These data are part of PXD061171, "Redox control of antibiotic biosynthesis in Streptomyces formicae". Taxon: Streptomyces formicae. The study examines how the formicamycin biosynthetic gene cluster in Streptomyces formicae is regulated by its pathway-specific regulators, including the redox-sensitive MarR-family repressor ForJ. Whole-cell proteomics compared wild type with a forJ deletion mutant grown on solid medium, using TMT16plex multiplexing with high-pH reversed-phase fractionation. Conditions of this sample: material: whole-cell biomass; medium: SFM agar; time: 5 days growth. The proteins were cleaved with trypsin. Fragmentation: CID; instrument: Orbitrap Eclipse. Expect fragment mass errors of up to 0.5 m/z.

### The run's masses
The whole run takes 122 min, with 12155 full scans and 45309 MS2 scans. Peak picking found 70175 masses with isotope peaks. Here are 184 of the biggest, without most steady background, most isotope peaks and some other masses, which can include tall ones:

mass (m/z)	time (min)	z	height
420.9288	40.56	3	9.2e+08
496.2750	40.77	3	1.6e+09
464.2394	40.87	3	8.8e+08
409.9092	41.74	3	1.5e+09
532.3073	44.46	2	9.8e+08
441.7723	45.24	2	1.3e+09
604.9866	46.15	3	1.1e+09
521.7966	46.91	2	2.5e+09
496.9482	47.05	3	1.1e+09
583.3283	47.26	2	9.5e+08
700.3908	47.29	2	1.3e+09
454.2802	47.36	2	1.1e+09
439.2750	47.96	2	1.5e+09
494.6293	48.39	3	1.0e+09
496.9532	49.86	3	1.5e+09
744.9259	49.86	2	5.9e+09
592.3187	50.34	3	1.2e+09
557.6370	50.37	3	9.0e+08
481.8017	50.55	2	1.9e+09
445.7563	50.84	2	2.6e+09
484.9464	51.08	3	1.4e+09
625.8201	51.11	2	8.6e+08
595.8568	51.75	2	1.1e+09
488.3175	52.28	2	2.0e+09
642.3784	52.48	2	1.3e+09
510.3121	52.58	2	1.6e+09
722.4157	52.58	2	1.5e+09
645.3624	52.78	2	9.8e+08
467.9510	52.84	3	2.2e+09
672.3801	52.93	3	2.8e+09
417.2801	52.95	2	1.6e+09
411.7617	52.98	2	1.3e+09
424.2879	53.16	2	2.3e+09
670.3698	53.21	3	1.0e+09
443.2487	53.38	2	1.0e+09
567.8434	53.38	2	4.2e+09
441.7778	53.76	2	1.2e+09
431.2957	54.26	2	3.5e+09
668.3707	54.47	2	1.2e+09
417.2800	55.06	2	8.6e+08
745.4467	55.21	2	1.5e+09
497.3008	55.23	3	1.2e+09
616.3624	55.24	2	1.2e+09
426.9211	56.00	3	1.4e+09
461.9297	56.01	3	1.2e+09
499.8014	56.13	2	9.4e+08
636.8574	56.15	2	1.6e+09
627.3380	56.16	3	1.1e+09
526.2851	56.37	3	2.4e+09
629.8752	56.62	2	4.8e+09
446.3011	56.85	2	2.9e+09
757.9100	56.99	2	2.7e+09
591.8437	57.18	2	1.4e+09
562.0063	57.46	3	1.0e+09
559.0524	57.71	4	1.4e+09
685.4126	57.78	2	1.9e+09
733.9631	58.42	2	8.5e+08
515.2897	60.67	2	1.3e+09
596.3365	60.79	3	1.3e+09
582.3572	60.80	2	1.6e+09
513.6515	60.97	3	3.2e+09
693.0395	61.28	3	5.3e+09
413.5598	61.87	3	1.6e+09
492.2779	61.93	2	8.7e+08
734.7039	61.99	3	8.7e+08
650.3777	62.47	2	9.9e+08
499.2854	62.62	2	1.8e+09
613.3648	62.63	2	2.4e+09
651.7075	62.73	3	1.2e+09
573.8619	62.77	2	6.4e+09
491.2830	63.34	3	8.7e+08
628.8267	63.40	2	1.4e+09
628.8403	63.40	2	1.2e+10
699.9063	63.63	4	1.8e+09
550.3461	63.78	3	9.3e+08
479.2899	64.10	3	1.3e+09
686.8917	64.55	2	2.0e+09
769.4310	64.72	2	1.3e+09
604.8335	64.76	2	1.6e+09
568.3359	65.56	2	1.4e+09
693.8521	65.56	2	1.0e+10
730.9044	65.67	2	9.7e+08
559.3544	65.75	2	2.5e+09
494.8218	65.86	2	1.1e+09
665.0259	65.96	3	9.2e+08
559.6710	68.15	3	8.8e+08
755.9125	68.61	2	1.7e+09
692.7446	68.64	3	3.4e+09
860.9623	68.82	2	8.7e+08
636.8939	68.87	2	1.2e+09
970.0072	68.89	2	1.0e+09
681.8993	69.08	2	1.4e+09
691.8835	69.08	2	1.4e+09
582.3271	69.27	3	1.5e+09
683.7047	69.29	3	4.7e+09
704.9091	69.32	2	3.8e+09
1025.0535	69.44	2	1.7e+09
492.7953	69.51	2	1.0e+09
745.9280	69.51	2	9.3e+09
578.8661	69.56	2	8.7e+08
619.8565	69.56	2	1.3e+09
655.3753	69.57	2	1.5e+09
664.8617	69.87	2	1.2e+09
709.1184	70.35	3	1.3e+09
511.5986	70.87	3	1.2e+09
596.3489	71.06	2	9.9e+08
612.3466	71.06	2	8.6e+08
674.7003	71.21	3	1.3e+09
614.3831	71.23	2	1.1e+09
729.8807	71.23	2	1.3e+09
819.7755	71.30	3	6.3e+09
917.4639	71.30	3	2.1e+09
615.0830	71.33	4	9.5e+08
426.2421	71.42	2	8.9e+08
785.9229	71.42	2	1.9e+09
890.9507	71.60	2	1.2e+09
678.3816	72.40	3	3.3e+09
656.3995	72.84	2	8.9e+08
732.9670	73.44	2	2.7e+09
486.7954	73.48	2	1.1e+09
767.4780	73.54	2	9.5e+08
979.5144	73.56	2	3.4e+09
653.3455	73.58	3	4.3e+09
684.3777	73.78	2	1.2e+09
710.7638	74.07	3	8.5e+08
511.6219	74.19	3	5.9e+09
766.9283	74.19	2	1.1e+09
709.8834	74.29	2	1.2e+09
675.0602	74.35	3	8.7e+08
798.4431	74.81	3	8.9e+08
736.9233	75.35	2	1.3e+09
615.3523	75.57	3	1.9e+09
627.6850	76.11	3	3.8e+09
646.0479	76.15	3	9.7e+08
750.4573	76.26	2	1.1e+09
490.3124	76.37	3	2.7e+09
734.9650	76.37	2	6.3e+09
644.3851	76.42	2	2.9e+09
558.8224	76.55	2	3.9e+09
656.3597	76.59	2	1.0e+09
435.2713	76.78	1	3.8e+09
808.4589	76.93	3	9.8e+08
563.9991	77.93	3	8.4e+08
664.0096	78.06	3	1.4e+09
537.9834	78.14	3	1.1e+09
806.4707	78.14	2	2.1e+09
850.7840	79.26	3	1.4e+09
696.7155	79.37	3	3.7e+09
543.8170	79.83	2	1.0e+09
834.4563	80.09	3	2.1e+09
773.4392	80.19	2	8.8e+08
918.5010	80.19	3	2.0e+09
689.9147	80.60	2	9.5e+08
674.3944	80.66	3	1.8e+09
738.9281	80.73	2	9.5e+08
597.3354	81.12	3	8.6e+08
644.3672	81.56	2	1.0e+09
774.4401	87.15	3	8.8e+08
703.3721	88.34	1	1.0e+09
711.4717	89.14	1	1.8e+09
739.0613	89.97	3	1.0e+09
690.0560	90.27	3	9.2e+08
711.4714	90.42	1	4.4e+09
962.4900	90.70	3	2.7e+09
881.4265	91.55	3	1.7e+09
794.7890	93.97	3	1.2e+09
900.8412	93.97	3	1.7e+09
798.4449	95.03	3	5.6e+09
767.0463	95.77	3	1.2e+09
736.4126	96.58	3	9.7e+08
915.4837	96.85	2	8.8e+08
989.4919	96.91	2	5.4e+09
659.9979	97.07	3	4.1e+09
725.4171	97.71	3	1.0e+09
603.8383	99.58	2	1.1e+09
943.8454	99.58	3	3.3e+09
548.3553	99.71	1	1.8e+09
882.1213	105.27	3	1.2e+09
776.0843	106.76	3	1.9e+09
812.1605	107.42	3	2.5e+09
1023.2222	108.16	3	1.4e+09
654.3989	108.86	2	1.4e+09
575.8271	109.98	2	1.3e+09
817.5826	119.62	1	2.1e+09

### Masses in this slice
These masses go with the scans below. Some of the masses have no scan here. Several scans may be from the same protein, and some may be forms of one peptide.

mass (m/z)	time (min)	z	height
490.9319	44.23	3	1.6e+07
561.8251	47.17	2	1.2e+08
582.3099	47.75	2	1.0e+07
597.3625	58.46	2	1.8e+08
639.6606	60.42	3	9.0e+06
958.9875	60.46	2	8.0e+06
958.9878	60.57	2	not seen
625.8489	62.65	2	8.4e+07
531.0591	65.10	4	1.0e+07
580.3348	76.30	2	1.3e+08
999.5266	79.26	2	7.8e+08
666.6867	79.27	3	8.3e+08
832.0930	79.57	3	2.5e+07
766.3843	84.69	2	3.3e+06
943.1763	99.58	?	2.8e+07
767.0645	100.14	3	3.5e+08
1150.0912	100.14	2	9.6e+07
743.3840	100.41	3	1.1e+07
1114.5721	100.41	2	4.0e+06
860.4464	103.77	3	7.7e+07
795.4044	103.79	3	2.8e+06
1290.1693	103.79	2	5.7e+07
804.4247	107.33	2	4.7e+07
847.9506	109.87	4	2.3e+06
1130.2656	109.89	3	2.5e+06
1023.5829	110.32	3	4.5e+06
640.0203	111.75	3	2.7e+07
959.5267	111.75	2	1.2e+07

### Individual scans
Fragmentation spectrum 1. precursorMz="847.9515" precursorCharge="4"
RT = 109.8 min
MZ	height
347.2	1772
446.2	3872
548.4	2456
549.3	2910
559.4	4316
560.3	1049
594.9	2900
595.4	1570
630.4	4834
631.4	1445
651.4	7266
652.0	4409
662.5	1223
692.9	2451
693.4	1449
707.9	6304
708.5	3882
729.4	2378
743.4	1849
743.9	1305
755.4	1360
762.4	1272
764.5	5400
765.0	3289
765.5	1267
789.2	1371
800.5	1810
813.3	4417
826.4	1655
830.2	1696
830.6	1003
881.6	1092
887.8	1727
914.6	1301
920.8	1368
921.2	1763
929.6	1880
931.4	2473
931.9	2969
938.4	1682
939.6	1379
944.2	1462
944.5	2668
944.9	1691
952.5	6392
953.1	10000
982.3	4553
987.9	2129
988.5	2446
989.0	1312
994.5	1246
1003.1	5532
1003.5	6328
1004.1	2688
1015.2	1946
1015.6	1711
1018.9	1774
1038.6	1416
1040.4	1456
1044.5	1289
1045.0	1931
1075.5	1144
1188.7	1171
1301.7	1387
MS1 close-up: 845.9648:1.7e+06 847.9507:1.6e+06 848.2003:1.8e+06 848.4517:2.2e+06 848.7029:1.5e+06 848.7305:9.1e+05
Fragment assignments:
347.2,y3
446.2,y4
559.4,y5
630.4,y6
729.4,y7
800.5,y8
929.6,y9
692.9,y14²⁺
931.9,y18²⁺
988.5,y19²⁺
1045.0,y20²⁺
1075.5,b8
1188.7,b9
1301.7,b10
952.5,b15²⁺
1003.5,b16²⁺
743.4,y15²⁺ or b4-H2O
560.3,y5 M+1
631.4,y6 M+1
Best hit: (+304.21)-EVLDAGADLILLDNFTPGETAEAVALVDGR
Probability correct: 90%
Source protein: Nicotinate-nucleotide pyrophosphorylase [carboxylating] (KY5_4479, A0A291QDC1)

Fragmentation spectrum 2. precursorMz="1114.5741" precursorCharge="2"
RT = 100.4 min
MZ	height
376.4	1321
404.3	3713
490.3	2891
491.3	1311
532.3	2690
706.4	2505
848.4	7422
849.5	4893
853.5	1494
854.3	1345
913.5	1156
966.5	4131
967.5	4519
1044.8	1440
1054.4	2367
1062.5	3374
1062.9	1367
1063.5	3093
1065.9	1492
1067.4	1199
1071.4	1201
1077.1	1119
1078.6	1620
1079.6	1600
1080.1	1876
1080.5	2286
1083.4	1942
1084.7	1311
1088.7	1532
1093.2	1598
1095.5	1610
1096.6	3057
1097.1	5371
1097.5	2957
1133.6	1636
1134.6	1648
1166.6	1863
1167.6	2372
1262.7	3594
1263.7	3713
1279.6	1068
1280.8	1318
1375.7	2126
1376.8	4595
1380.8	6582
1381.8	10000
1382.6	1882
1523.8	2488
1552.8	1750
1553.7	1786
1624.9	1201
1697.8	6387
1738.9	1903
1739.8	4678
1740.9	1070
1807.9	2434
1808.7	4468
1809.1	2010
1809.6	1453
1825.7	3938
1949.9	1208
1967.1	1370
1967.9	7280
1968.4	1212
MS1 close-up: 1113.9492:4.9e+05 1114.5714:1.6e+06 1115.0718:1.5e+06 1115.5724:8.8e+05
Fragment assignments:
490.3,y4
706.4,y6
853.5,y7
966.5,y8
1095.5,y9
1166.6,y10
1279.6,y11
1380.8,y12
1552.8,y14
404.3,b1
532.3,b2
848.4,b6
1062.5,b8
1133.6,b9
1262.7,b10
1375.7,b11
1738.9,b14
1967.1,b16
1078.6,y9-NH3
1807.9,y17-NH3
1949.9,b16-NH3
376.4,a1
849.5,b6 M+1
1553.7,y14 M+1
Best hit: (+304.21)-VQGSGDTLAELFTDLDSR
Probability correct: 99%
Source protein: Molybdenum cofactor biosynthesis protein MoaD (KY5_3049c, A0A291Q997)

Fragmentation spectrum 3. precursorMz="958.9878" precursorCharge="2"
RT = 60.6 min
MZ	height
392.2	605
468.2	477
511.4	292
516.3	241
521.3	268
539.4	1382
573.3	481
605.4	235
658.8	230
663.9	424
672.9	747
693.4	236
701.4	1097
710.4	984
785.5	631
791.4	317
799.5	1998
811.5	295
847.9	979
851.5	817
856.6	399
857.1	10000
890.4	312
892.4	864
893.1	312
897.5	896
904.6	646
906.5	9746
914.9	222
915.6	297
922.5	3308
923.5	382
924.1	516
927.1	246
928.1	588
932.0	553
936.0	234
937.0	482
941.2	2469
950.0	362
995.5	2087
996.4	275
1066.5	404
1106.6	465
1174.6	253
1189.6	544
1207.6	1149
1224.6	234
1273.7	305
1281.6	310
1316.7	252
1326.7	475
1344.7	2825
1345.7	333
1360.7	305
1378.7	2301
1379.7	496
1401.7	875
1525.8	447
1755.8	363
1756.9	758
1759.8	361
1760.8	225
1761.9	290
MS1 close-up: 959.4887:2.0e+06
Fragment assignments:
516.3,y5
573.3,y6
710.4,y7
811.5,y8
995.5,y10
1066.5,y11
1224.6,y13
1281.6,y14
1378.7,y15
1525.8,y16
392.2,b1
539.4,b2
693.4,b4
851.5,b6
922.5,b7
1106.6,b9
1207.6,b10
1344.7,b11
1401.7,b12
701.4,b12²⁺
799.5,b14²⁺
857.1,b15²⁺
906.5,b16²⁺
1360.7,y15-H2O
521.3,b2-H2O
904.6,b7-H2O
1189.6,b10-H2O
1326.7,b11-H2O
847.9,b15-H2O²⁺
897.5,b16-H2O²⁺
511.4,a2
1316.7,a11
950.0,prec-H2O²⁺
923.5,b7 M+1
996.4,y10 M+1
1345.7,b11 M+1
1379.7,y15 M+1
Best hit: (+304.21)-SFPGGTAPSTHGPVDVS
Probability correct: 99%
Source protein: Peptidase S45, penicillin amidase (KY5_0653c, A0A291Q1Q8)

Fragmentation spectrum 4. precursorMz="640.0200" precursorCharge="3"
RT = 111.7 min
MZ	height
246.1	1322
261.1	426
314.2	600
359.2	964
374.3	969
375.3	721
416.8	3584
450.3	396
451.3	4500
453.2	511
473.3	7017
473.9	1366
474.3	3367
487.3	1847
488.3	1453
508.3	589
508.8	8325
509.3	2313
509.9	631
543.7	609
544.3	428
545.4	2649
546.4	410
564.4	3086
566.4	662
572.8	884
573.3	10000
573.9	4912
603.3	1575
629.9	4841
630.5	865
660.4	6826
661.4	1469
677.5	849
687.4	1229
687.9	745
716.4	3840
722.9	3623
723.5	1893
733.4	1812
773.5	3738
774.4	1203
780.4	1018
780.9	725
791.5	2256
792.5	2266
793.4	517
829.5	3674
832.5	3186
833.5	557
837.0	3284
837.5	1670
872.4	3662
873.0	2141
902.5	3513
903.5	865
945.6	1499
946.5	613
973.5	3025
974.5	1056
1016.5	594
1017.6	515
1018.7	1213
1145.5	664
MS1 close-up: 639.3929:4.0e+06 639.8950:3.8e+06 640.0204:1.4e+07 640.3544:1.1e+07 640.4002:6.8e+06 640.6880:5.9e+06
Fragment assignments:
246.1,y2
359.2,y3
474.3,y4
545.4,y5
660.4,y6
773.5,y7
902.5,y8
973.5,y9
487.3,y9²⁺
543.7,y10²⁺
733.4,b4
832.5,b5
945.6,b6
1016.5,b7
508.8,b7²⁺
1145.5,b8
573.3,b8²⁺
629.9,b9²⁺
687.4,b10²⁺
722.9,b11²⁺
780.4,b12²⁺
837.0,b13²⁺
872.4,b14²⁺
564.4,b8-H2O²⁺
546.4,y5 M+1
661.4,y6 M+1
774.4,y7 M+1
833.5,b5 M+1
903.5,y8 M+1
946.5,b6 M+1
974.5,y9 M+1
Best hit: (+304.21)-DLAEVLAELDADLAR
Probability correct: 99%
Source protein: Putative MerR-family transcriptional regulator (KY5_2353, A0A291Q6L6)

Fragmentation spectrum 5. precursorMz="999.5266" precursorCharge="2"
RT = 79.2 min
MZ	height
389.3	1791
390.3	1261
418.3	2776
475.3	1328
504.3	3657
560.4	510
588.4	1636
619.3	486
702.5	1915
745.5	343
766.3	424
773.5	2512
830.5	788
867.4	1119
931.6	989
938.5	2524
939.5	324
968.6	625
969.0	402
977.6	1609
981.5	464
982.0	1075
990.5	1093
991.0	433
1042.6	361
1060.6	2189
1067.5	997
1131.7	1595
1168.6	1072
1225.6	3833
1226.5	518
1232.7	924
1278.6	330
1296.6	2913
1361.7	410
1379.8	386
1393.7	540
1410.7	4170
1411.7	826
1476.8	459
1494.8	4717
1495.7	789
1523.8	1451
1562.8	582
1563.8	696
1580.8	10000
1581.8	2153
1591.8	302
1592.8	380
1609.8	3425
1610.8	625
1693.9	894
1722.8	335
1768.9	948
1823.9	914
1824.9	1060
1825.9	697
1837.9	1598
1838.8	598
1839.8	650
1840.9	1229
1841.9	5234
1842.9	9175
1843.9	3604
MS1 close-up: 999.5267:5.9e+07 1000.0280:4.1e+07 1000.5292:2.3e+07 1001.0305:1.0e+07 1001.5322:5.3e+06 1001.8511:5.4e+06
Fragment assignments:
389.3,y3
504.3,y4
619.3,y5
766.3,y6
867.4,y7
938.5,y8
1067.5,y9
1168.6,y10
1225.6,y11
1296.6,y12
1410.7,y13
1523.8,y14
1580.8,y15
418.3,b1
475.3,b2
588.4,b3
702.5,b4
773.5,b5
830.5,b6
931.6,b7
1060.6,b8
1131.7,b9
1232.7,b10
1379.8,b11
1494.8,b12
1609.8,b13
1722.8,b14
1823.9,b15
1278.6,y12-H2O
1393.7,y13-NH3
1562.8,y15-H2O
1563.8,y15-NH3
1042.6,b8-H2O
1361.7,b11-H2O
1476.8,b12-H2O
1591.8,b13-H2O
1592.8,b13-NH3
560.4,a3
745.5,a5
990.5,prec-H2O²⁺
939.5,y8 M+1
1226.5,y11 M+1
1411.7,y13 M+1
1495.7,b12 M+1
1581.8,y15 M+1
1610.8,b13 M+1
1824.9,b15 M+1
Best hit: (+304.21)-IGLNAGTEATFDDITR
Probability correct: 99%
Source protein: Radical SAM domain protein (KY5_6968c, A0A291QKE9)

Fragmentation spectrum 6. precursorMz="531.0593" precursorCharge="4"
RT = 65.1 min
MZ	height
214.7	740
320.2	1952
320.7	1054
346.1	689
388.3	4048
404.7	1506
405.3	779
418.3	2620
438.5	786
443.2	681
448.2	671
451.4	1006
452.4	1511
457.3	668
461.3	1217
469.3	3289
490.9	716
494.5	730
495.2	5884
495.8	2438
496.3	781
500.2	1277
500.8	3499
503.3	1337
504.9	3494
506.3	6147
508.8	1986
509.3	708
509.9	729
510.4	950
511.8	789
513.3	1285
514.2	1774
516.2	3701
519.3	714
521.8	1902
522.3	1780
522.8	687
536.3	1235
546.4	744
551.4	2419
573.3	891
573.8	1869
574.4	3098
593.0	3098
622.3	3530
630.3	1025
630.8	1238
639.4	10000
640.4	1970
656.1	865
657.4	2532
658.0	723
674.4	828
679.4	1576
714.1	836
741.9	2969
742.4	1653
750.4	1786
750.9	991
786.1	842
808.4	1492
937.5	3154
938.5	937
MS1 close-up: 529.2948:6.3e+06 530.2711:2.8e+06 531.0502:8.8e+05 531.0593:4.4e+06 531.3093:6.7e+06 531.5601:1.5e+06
Fragment assignments:
443.2,y3
639.4,y5
320.2,y5²⁺
536.3,y6²⁺
593.0,y7²⁺
657.4,y8²⁺
750.4,y10²⁺
500.8,y10³⁺
786.1,y11²⁺
452.4,b1
551.4,b2
622.3,b3
679.4,b4
808.4,b5
937.5,b6
469.3,b6²⁺
640.4,y5 M+1
938.5,b6 M+1
Best hit: (+304.21)-FVAGEEIK(+304.21)PVHMR
Probability correct: 99%
Source protein: Radical SAM domain protein (KY5_6968c, A0A291QKE9)

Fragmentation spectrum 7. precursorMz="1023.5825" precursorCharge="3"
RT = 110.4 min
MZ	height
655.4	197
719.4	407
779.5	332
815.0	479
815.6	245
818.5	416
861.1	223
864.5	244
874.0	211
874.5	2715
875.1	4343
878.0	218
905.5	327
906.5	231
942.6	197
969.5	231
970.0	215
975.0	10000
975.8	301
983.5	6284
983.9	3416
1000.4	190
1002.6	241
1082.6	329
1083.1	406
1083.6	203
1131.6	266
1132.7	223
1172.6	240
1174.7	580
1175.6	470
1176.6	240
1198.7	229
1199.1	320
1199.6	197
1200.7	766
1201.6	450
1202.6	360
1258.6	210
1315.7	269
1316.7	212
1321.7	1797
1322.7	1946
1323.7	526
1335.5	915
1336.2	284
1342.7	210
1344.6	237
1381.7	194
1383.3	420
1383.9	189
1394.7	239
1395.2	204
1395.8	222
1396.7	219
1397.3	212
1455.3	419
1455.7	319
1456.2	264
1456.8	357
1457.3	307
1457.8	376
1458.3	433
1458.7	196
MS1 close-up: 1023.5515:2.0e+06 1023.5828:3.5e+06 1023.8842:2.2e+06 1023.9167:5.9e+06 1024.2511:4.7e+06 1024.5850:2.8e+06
Fragment assignments: nothing assigned
Best hit: no peptide assigned

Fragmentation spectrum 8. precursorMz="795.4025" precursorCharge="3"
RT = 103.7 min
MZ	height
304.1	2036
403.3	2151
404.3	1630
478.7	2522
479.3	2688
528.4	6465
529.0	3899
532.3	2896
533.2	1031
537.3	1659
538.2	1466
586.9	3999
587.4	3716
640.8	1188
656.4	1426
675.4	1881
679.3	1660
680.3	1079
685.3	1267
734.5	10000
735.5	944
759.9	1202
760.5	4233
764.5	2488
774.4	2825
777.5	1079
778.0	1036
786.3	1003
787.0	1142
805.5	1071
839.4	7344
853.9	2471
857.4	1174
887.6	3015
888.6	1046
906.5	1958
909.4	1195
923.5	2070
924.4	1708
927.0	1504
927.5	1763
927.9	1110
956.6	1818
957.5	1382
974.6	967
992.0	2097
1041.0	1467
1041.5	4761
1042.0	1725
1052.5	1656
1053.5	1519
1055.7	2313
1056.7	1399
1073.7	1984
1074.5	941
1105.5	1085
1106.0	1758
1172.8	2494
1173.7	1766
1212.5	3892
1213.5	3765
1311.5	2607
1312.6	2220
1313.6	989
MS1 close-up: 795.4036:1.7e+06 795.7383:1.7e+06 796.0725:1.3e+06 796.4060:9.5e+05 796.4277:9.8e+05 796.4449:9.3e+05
Fragment assignments:
304.1,y2
403.3,y3
532.3,y4
679.3,y5
923.5,y7
1052.5,y8
1212.5,y9
1311.5,y10
656.4,y10²⁺
675.4,b4
774.4,b5
887.6,b6
974.6,b7
1073.7,b8
1172.8,b9
586.9,b9²⁺
927.5,b14²⁺
1041.5,b16²⁺
1106.0,b17²⁺
956.6,b7-H2O
1055.7,b8-H2O
533.2,y4 M+1
888.6,b6 M+1
957.5,b7-H2O M+1
1056.7,b8-H2O M+1
1074.5,b8 M+1
1173.7,b9 M+1
1312.6,y10 M+1
Best hit: (+304.21)-VAEAVLSVVC(+57.02)EDEFEVER
Probability correct: 99%
Source protein: Nicotinate-nucleotide pyrophosphorylase [carboxylating] (KY5_4479, A0A291QDC1)

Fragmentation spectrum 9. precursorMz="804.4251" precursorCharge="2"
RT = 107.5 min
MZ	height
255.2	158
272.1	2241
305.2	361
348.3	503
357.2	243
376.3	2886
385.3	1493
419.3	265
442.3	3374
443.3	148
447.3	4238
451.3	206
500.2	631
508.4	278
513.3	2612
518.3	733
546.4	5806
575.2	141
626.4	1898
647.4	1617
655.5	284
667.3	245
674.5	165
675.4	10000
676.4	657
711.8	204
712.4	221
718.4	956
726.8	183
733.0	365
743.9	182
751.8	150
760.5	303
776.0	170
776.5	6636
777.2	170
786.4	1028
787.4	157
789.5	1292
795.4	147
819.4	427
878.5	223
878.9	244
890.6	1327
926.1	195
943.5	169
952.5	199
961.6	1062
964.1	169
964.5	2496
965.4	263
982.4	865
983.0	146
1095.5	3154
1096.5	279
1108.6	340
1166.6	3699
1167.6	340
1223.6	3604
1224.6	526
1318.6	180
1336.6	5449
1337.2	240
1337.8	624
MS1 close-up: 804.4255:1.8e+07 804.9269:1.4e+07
Fragment assignments:
272.1,y2
442.3,y4
513.3,y5
626.4,y6
789.5,y7
890.6,y8
961.6,y9
1108.6,y10
1223.6,y11
733.0,y13²⁺
500.2,b4
647.4,b5
718.4,b6
819.4,b7
982.4,b8
1095.5,b9
1166.6,b10
1336.6,b12
964.5,b8-H2O
357.2,a3
385.3,b3 or y3
443.3,y4 M+1
1096.5,b9 M+1
1167.6,b10 M+1
1224.6,y11 M+1
Best hit: (+42.01)-TIQDFATYIAGLPR
Probability correct: 99%
Source protein: NTP pyrophosphohydrolase including oxidative damage repair enzyme (KY5_6768c, A0A291QJV1)

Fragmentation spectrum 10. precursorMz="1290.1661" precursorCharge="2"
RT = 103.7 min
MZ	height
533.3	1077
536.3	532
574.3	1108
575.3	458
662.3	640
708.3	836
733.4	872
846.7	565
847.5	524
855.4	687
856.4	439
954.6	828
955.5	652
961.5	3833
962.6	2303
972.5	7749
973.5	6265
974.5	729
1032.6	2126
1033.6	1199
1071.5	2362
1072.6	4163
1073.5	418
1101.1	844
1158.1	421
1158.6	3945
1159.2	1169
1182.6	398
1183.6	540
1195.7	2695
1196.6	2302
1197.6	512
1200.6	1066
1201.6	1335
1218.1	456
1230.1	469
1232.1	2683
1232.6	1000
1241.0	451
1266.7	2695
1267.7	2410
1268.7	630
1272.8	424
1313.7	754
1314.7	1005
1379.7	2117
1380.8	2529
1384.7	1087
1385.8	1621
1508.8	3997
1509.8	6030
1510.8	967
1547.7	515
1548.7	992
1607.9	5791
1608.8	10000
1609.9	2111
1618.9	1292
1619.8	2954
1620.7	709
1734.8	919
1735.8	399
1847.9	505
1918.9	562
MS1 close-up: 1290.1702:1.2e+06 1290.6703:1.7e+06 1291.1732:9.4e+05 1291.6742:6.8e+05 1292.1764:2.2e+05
Fragment assignments:
574.3,y5
972.5,y9
1071.5,y10
536.3,y10²⁺
1200.6,y11
1313.7,y12
1384.7,y13
1547.7,y14
1618.9,y15
533.3,b2
662.3,b3
733.4,b4
846.7,b5
961.5,b6
1032.6,b7
1195.7,b8
1266.7,b9
1379.7,b10
1508.8,b11
1607.9,b12
1158.1,b19²⁺
954.6,y9-H2O
1182.6,y11-H2O
1183.6,y11-NH3
575.3,y5 M+1
962.6,b6 M+1
1033.6,b7 M+1
1196.6,b8 M+1
1267.7,b9 M+1
Best hit: (+304.21)-LDEALDAYALEVPSTLHGDFV
Probability correct: 99%
Source protein: Radical SAM domain protein (KY5_6968c, A0A291QKE9)

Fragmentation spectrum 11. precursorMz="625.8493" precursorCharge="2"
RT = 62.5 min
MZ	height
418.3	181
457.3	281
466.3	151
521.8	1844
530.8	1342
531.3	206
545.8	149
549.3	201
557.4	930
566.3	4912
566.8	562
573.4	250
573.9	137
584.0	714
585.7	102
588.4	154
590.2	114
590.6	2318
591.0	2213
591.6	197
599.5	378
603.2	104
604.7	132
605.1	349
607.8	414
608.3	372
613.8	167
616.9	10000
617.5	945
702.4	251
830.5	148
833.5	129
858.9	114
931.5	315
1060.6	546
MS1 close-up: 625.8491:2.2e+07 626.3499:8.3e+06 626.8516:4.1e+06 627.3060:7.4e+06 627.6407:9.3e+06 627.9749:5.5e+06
Compared with scan 5, the neutral mass is about 747.35 Da lighter. The peaks in common include that scan's b1, b3, b4, b6, b7 and b8. Shifted by that mass: scan 5's y12 to 549.3 (y6 here).
Fragment assignments:
549.3,y6
418.3,b1
588.4,b3
702.4,b4
830.5,b6
931.5,b7
1060.6,b8
531.3,y6-H2O
457.3,b2-H2O
616.9,prec-H2O²⁺
Best hit: (+304.21)-IGLNAGTEAT
Probability correct: 95%
Source protein: Radical SAM domain protein (KY5_6968c, A0A291QKE9)

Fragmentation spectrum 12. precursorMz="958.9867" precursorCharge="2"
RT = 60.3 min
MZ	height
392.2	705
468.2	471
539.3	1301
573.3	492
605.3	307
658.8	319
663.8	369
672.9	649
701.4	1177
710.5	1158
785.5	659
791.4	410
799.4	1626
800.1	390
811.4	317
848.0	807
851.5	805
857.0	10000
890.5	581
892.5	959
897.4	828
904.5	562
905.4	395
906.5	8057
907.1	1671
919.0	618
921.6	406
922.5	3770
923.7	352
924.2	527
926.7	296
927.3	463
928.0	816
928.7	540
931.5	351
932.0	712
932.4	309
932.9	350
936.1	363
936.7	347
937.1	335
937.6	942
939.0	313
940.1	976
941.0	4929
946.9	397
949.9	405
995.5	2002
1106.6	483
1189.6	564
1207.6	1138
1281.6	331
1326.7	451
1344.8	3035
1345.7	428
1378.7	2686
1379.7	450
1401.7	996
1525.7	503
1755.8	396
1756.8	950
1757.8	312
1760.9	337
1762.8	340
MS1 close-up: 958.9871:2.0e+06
Same precursor as scan 3 and at about the same time. Shared peaks include scan 3's b16²⁺, y6, y7, y8, y10, y14, y15 and y16.
Fragment assignments:
573.3,y6
710.5,y7
811.4,y8
995.5,y10
1281.6,y14
1378.7,y15
1525.7,y16
392.2,b1
539.3,b2
851.5,b6
922.5,b7
1106.6,b9
1207.6,b10
1344.8,b11
1401.7,b12
701.4,b12²⁺
799.4,b14²⁺
857.0,b15²⁺
906.5,b16²⁺
904.5,b7-H2O
1189.6,b10-H2O
1326.7,b11-H2O
848.0,b15-H2O²⁺
897.4,b16-H2O²⁺
949.9,prec-H2O²⁺
905.4,b7-H2O M+1
1345.7,b11 M+1
1379.7,y15 M+1
Best hit: (+304.21)-SFPGGTAPSTHGPVDVS
Probability correct: 99%
Source protein: Peptidase S45, penicillin amidase (KY5_0653c, A0A291Q1Q8)

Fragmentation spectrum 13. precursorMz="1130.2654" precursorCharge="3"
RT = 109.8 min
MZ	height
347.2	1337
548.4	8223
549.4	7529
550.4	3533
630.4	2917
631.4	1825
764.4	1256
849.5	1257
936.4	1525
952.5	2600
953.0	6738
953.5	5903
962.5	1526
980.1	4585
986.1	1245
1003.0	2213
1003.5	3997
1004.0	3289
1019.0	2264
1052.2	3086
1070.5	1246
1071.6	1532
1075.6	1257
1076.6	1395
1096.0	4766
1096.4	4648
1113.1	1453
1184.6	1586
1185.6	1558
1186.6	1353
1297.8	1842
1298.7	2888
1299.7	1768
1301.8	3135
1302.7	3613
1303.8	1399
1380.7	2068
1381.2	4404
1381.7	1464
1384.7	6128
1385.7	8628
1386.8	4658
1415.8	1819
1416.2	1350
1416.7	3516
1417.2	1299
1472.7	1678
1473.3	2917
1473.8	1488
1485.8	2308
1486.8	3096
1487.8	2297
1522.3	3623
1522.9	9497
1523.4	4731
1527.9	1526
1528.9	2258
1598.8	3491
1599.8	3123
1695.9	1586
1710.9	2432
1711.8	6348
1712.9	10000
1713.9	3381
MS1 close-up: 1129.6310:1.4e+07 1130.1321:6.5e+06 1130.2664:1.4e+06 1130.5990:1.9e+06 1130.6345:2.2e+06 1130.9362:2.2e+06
The same neutral mass as scan 1, at another charge and at about the same time. Shared peaks include scan 1's b8, b10, b15²⁺, b16²⁺, y3 and y6.
Fragment assignments:
347.2,y3
630.4,y6
1384.7,y14
1485.8,y15
1075.6,b8
1301.8,b10
1527.9,b12
952.5,b15²⁺
1003.5,b16²⁺
1415.8,b25²⁺
1472.7,b26²⁺
1522.3,b27²⁺
1598.8,b29-H2O²⁺
Best hit: (+304.21)-EVLDAGADLILLDNFTPGETAEAVALVDGR
Probability correct: 60%
Source protein: Nicotinate-nucleotide pyrophosphorylase [carboxylating] (KY5_4479, A0A291QDC1), if the peptide is right

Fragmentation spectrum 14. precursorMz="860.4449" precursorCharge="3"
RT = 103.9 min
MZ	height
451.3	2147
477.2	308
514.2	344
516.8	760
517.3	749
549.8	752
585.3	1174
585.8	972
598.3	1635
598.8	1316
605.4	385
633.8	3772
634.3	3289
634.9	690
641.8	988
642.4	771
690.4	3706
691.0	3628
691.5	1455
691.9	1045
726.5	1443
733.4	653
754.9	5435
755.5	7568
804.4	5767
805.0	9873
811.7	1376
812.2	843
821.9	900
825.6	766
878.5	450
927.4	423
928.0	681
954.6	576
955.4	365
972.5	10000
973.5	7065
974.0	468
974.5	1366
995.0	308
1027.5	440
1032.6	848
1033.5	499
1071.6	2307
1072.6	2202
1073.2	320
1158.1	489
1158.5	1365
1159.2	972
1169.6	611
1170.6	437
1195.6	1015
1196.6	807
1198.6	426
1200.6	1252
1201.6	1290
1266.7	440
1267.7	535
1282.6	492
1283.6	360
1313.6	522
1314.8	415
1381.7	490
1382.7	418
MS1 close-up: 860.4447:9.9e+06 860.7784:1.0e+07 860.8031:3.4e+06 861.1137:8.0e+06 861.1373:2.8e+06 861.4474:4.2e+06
The same neutral mass as scan 10, in a different charge state and at about the same time. Recurring here: scan 10's b7, b8, b9, b19²⁺, y9, y10, y11 and y12.
Fragment assignments:
972.5,y9
1071.6,y10
1200.6,y11
1313.6,y12
733.4,b4
1032.6,b7
1195.6,b8
1266.7,b9
633.8,b9²⁺
690.4,b10²⁺
754.9,b11²⁺
804.4,b12²⁺
1158.5,b19²⁺
954.6,y9-H2O
634.3,a3
955.4,y9-H2O M+1
973.5,y9 M+1
1033.5,b7 M+1
1196.6,b8 M+1
1314.8,y12 M+1
Best hit: (+304.21)-LDEALDAYALEVPSTLHGDFV
Probability correct: 90%
Source protein: Radical SAM domain protein (KY5_6968c, A0A291QKE9)

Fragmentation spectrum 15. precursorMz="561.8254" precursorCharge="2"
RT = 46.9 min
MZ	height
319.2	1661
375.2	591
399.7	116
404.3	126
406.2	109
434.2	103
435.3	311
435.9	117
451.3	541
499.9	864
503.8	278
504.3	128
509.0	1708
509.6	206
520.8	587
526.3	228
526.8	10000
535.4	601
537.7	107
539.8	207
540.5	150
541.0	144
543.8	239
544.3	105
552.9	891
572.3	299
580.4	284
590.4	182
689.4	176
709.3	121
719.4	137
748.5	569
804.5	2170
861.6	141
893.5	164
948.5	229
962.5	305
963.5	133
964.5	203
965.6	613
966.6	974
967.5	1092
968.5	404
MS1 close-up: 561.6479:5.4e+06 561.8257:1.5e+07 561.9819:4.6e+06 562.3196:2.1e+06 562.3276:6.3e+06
Fragment assignments:
319.2,y3
804.5,b5
948.5,b7
572.3,b3-H2O
552.9,prec-H2O²⁺
Best hit: (+304.21)-TLAVDGSR
Probability correct: 85%
Source protein: Acylhydrolase (KY5_6656c, A0A291QJN2)

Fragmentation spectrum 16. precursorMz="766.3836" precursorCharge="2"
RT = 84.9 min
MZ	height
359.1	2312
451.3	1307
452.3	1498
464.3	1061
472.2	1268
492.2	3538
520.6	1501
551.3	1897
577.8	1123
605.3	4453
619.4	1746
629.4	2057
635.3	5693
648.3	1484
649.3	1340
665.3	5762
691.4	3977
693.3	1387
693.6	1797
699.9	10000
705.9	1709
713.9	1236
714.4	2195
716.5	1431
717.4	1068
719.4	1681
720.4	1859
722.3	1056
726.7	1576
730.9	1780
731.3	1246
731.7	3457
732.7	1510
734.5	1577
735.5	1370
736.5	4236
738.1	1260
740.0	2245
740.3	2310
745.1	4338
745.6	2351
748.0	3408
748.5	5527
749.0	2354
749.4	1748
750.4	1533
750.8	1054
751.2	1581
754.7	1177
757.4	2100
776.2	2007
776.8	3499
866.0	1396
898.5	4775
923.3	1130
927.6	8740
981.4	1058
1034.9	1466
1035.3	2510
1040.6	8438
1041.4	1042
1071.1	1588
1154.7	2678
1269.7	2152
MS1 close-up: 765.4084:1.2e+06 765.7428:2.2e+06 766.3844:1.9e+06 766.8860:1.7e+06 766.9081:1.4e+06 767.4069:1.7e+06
Fragment assignments:
492.2,y4
605.3,y5
981.4,y8
452.3,b1
551.3,b2
665.3,b3
927.6,b5
1040.6,b6
1154.7,b7
1269.7,b8
736.5,a4
757.4,prec-H2O²⁺
1041.4,b6 M+1
Best hit: (+304.21)-FVNVYLNDED
Probability correct: 99%
Source protein: Molybdenum cofactor biosynthesis protein MoaD (KY5_3049c, A0A291Q997)

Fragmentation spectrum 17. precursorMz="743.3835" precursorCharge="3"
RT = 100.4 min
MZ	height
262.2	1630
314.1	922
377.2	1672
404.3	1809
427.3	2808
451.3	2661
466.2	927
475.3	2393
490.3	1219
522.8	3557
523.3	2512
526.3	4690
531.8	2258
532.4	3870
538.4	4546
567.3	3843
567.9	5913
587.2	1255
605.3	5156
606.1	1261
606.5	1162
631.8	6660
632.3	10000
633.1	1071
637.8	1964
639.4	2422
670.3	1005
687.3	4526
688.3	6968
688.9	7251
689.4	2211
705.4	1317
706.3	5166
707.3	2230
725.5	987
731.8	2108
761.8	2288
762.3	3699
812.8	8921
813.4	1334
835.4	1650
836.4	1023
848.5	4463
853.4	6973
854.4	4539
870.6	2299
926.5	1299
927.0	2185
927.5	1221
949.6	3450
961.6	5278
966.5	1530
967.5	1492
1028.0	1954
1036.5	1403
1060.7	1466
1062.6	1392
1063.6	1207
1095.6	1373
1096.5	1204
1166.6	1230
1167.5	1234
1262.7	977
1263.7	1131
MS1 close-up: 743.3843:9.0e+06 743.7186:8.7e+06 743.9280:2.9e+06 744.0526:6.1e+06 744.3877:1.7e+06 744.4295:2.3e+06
Same neutral mass as scan 2, in a different charge state and at about the same time. The peaks in common include that scan's b8, b10, y4, y6, y7, y8, y9 and y10.
Fragment assignments:
262.2,y2
377.2,y3
490.3,y4
605.3,y5
706.3,y6
853.4,y7
427.3,y7²⁺
966.5,y8
1095.6,y9
1166.6,y10
404.3,b1
532.4,b2
848.5,b6
949.6,b7
1062.6,b8
567.3,b9²⁺
1262.7,b10
631.8,b10²⁺
688.3,b11²⁺
762.3,b12²⁺
812.8,b13²⁺
926.5,b15²⁺
1028.0,b17²⁺
587.2,y5-H2O
835.4,y7-H2O
705.4,a5
707.3,y6 M+1
854.4,y7 M+1
1096.5,y9 M+1
Best hit: (+304.21)-VQGSGDTLAELFTDLDSR
Probability correct: 99%
Source protein: Molybdenum cofactor biosynthesis protein MoaD (KY5_3049c, A0A291Q997)

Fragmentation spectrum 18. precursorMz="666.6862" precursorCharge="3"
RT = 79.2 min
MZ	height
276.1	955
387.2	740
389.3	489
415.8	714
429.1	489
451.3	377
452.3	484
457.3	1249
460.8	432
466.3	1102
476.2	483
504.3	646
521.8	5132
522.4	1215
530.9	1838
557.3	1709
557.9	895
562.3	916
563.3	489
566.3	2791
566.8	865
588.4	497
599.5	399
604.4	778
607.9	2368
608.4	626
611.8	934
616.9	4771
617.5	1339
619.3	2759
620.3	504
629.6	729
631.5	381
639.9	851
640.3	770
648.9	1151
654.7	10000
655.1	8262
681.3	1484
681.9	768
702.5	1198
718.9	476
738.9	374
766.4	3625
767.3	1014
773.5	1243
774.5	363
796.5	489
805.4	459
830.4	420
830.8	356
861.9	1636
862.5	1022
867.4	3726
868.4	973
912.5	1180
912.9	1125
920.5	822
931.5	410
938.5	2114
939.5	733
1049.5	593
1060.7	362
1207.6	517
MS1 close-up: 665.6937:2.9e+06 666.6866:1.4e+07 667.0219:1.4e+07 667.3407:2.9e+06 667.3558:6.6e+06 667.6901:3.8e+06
Same neutral mass as scan 5, in a different charge state and at about the same time. Shared peaks include scan 5's b7, b8, y3, y4, y5, y6, y7 and y8.
Fragment assignments:
276.1,y2
389.3,y3
504.3,y4
619.3,y5
766.4,y6
867.4,y7
938.5,y8
648.9,y12²⁺
588.4,b3
702.5,b4
773.5,b5
830.4,b6
931.5,b7
1060.7,b8
530.9,b8²⁺
566.3,b9²⁺
616.9,b10²⁺
805.4,b13²⁺
861.9,b14²⁺
912.5,b15²⁺
920.5,y8-H2O
460.8,y8-H2O²⁺
1049.5,y9-H2O
1207.6,y11-H2O
604.4,y11-H2O²⁺
639.9,y12-H2O²⁺
457.3,b2-H2O
521.8,b8-H2O²⁺
557.3,b9-H2O²⁺
607.9,b10-H2O²⁺
681.3,b11-H2O²⁺
738.9,b12-H2O²⁺
796.5,b13-H2O²⁺
620.3,y5 M+1
767.3,y6 M+1
774.5,b5 M+1
868.4,y7 M+1
939.5,y8 M+1
Best hit: (+304.21)-IGLNAGTEATFDDITR
Probability correct: 99%
Source protein: Radical SAM domain protein (KY5_6968c, A0A291QKE9)

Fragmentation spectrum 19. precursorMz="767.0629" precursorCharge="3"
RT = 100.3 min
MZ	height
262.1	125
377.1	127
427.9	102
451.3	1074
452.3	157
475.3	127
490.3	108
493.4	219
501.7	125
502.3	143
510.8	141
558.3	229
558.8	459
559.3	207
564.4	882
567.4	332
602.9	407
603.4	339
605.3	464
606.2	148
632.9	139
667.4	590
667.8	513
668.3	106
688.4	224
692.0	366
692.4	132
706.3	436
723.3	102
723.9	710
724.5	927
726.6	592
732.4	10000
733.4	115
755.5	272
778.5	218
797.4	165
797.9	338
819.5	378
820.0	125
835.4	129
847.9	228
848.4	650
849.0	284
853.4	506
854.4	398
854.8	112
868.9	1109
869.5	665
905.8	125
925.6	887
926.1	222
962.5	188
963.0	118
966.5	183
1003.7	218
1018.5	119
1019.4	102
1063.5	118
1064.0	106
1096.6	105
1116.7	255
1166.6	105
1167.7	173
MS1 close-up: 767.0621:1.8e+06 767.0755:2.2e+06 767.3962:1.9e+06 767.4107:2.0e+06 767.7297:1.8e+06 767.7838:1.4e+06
Compared with scan 2, this peptide measures about 71.03 Da heavier. Recurring here: that scan's y6 and y7. Shifted by that mass: scan 2's b2 to 603.4 (b3 here).
Fragment assignments:
605.3,y5
706.3,y6
853.4,y7
849.0,y16²⁺
603.4,b3
567.4,b9²⁺
602.9,b10²⁺
667.4,b11²⁺
723.9,b12²⁺
847.9,b14²⁺
688.4,y6-H2O
451.3,b7-H2O²⁺
1003.7,b8-NH3
558.3,b9-H2O²⁺
606.2,y5 M+1
Best hit: (+304.21)-AVQGSGDTLAELFTDLDSR
Probability correct: 90%
Source protein: Molybdenum cofactor biosynthesis protein MoaD (KY5_3049c, A0A291Q997)

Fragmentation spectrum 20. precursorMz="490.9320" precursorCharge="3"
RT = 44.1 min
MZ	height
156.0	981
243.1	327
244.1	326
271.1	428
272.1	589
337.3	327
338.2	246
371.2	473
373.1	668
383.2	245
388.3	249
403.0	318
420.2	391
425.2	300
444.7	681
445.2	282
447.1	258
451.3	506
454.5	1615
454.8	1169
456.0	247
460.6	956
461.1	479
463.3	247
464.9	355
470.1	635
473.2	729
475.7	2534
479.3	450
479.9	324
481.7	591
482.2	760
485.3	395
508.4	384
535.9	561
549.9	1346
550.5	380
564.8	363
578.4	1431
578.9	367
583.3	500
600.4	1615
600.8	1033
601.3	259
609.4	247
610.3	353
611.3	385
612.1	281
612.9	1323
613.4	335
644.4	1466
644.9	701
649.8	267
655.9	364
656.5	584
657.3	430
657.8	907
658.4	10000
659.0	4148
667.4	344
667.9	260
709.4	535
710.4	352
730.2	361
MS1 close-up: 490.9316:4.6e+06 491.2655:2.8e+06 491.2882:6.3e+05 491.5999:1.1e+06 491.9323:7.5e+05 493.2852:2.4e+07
Fragment assignments: nothing assigned
Best hit: no peptide assigned

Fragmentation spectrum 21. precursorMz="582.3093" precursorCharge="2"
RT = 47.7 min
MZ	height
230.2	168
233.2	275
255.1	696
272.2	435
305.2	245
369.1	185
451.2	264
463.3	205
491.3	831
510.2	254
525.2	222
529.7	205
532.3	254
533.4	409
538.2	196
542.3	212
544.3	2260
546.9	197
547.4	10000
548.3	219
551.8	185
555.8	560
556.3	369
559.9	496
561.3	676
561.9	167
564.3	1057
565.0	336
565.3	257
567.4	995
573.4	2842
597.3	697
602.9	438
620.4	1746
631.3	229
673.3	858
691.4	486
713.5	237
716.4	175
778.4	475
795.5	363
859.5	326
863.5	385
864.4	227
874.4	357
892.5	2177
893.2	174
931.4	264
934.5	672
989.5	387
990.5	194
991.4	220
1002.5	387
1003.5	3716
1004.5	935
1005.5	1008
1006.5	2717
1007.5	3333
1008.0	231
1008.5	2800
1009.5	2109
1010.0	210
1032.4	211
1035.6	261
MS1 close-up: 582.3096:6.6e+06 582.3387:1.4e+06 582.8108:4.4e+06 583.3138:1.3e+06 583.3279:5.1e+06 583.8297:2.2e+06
Fragment assignments:
272.2,y2
544.3,y5
491.3,b1
620.4,b2
691.4,b3
778.4,b4
892.5,b5
989.5,b6
255.1,y2-NH3
874.4,b5-H2O
463.3,a1
673.3,y6 or b3-H2O
573.4,prec-H2O²⁺
990.5,b6 M+1
Best hit: (+304.21)-WEASNPR
Probability correct: 99%
Source protein: Radical SAM domain protein (KY5_6968c, A0A291QKE9)

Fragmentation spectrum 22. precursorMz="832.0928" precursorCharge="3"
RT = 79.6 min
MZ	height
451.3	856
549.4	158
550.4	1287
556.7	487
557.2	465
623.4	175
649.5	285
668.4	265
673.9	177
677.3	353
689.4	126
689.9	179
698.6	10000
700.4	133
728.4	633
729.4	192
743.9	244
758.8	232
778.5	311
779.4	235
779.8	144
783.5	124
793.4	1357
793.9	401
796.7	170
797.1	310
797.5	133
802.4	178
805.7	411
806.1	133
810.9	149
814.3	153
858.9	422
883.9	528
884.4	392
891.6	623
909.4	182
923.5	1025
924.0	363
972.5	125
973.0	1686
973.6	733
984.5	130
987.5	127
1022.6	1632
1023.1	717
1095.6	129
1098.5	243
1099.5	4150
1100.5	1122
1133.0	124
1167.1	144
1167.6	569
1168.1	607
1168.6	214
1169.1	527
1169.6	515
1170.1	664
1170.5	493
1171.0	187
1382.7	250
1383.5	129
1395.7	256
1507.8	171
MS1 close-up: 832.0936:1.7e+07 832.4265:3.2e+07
Fragment assignments:
728.4,y7
556.7,y10²⁺
1395.7,y13
698.6,y13²⁺
677.3,b3
1099.5,b7
550.4,b7²⁺
1382.7,b10
883.9,b13²⁺
649.5,a3
793.4,a5
729.4,y7 M+1
1100.5,b7 M+1
1383.5,b10 M+1
Best hit: (+304.21)-GWESGYDPADRLDQAVLAAR
Probability correct: 90%
Source protein: Acetoin utilization protein AcuC (KY5_4530, A0A291QD88)

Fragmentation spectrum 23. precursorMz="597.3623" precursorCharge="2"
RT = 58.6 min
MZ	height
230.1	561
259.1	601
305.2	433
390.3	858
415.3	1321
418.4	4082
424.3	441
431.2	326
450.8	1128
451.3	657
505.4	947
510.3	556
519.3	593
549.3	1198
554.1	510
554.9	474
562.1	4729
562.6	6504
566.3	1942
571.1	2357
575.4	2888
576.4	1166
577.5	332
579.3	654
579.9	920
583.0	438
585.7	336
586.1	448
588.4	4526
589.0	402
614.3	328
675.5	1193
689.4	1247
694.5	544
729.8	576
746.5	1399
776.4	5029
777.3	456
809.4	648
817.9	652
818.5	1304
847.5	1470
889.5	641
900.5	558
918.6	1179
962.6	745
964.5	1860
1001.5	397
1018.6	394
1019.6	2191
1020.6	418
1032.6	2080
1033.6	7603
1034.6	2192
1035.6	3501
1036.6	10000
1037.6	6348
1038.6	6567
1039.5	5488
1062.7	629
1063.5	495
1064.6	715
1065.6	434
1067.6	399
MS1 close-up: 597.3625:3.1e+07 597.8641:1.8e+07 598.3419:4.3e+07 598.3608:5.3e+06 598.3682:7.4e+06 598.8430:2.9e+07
Fragment assignments:
519.3,y5
689.4,y7
776.4,y8
418.4,b1
505.4,b2
675.5,b4
746.5,b5
847.5,b6
918.6,b7
1019.6,b8
259.1,y2-NH3
431.2,y4-NH3
614.3,y6-H2O
900.5,b7-H2O
1001.5,b8-H2O
390.3,a1
588.4,prec-H2O²⁺
777.3,y8 M+1
1020.6,b8 M+1
Best hit: (+304.21)-LSGIATATR
Probability correct: 99%
Source protein: Nicotinate-nucleotide pyrophosphorylase [carboxylating] (KY5_4479, A0A291QDC1)

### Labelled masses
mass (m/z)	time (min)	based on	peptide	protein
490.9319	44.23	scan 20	not assigned	-
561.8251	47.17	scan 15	(+304.21)-TLAVDGSR	Acylhydrolase (A0A291QJN2)
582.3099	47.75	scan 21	(+304.21)-WEASNPR	Radical SAM domain protein (A0A291QKE9)
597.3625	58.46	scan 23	(+304.21)-LSGIATATR	Nicotinate-nucleotide pyrophosphorylase [carboxylating] (A0A291QDC1)
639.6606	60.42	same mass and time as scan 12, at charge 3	(+304.21)-SFPGGTAPSTHGPVDVS	Peptidase S45, penicillin amidase (A0A291Q1Q8)
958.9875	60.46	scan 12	(+304.21)-SFPGGTAPSTHGPVDVS	Peptidase S45, penicillin amidase (A0A291Q1Q8)
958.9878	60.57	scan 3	(+304.21)-SFPGGTAPSTHGPVDVS	Peptidase S45, penicillin amidase (A0A291Q1Q8)
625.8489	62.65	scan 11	(+304.21)-IGLNAGTEAT	Radical SAM domain protein (A0A291QKE9)
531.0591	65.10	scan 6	(+304.21)-FVAGEEIK(+304.21)PVHMR	Radical SAM domain protein (A0A291QKE9)
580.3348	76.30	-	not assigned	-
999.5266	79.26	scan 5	(+304.21)-IGLNAGTEATFDDITR	Radical SAM domain protein (A0A291QKE9)
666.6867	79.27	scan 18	(+304.21)-IGLNAGTEATFDDITR	Radical SAM domain protein (A0A291QKE9)
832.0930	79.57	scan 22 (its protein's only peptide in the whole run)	(+304.21)-GWESGYDPADRLDQAVLAAR	Acetoin utilization protein AcuC (A0A291QD88) (rests on one peptide)
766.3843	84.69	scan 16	(+304.21)-FVNVYLNDED	Molybdenum cofactor biosynthesis protein MoaD (A0A291Q997)
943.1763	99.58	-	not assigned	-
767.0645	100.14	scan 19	(+304.21)-AVQGSGDTLAELFTDLDSR	Molybdenum cofactor biosynthesis protein MoaD (A0A291Q997)
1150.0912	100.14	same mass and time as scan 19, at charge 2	(+304.21)-AVQGSGDTLAELFTDLDSR	Molybdenum cofactor biosynthesis protein MoaD (A0A291Q997)
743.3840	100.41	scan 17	(+304.21)-VQGSGDTLAELFTDLDSR	Molybdenum cofactor biosynthesis protein MoaD (A0A291Q997)
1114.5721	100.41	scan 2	(+304.21)-VQGSGDTLAELFTDLDSR	Molybdenum cofactor biosynthesis protein MoaD (A0A291Q997)
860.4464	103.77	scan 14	(+304.21)-LDEALDAYALEVPSTLHGDFV	Radical SAM domain protein (A0A291QKE9)
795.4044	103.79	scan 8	(+304.21)-VAEAVLSVVC(+57.02)EDEFEVER	Nicotinate-nucleotide pyrophosphorylase [carboxylating] (A0A291QDC1)
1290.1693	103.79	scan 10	(+304.21)-LDEALDAYALEVPSTLHGDFV	Radical SAM domain protein (A0A291QKE9)
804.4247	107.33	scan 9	(+42.01)-TIQDFATYIAGLPR	NTP pyrophosphohydrolase including oxidative damage repair enzyme (A0A291QJV1)
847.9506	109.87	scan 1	(+304.21)-EVLDAGADLILLDNFTPGETAEAVALVDGR	Nicotinate-nucleotide pyrophosphorylase [carboxylating] (A0A291QDC1)
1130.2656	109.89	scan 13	(+304.21)-EVLDAGADLILLDNFTPGETAEAVALVDGR (uncertain)	Nicotinate-nucleotide pyrophosphorylase [carboxylating] (A0A291QDC1), if the peptide is right
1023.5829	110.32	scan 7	not assigned	-
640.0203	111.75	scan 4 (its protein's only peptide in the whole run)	(+304.21)-DLAEVLAELDADLAR	Putative MerR-family transcriptional regulator (A0A291Q6L6) (rests on one peptide)
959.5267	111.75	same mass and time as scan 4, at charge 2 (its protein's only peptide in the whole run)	(+304.21)-DLAEVLAELDADLAR	Putative MerR-family transcriptional regulator (A0A291Q6L6) (rests on one peptide)

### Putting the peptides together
- Scans 1, 8 and 23: 3 peptides of Nicotinate-nucleotide pyrophosphorylase [carboxylating] (KY5_4479, A0A291QDC1). These scans cover residues 103-120, 158-166 and 254-283 of its 332 residues. Scan 13 may belong here too.
- Scans 2, 16, 17 and 19: 3 peptides of Molybdenum cofactor biosynthesis protein MoaD (KY5_3049c, A0A291Q997). These scans cover residues 20-38 and 55-64 of its 92 residues.
- Scans 5, 6, 10, 11, 14, 18 and 21: 5 peptides of Radical SAM domain protein (KY5_6968c, A0A291QKE9). These scans cover residues 45-57, 166-181, 348-354 and 381-401 of its 401 residues.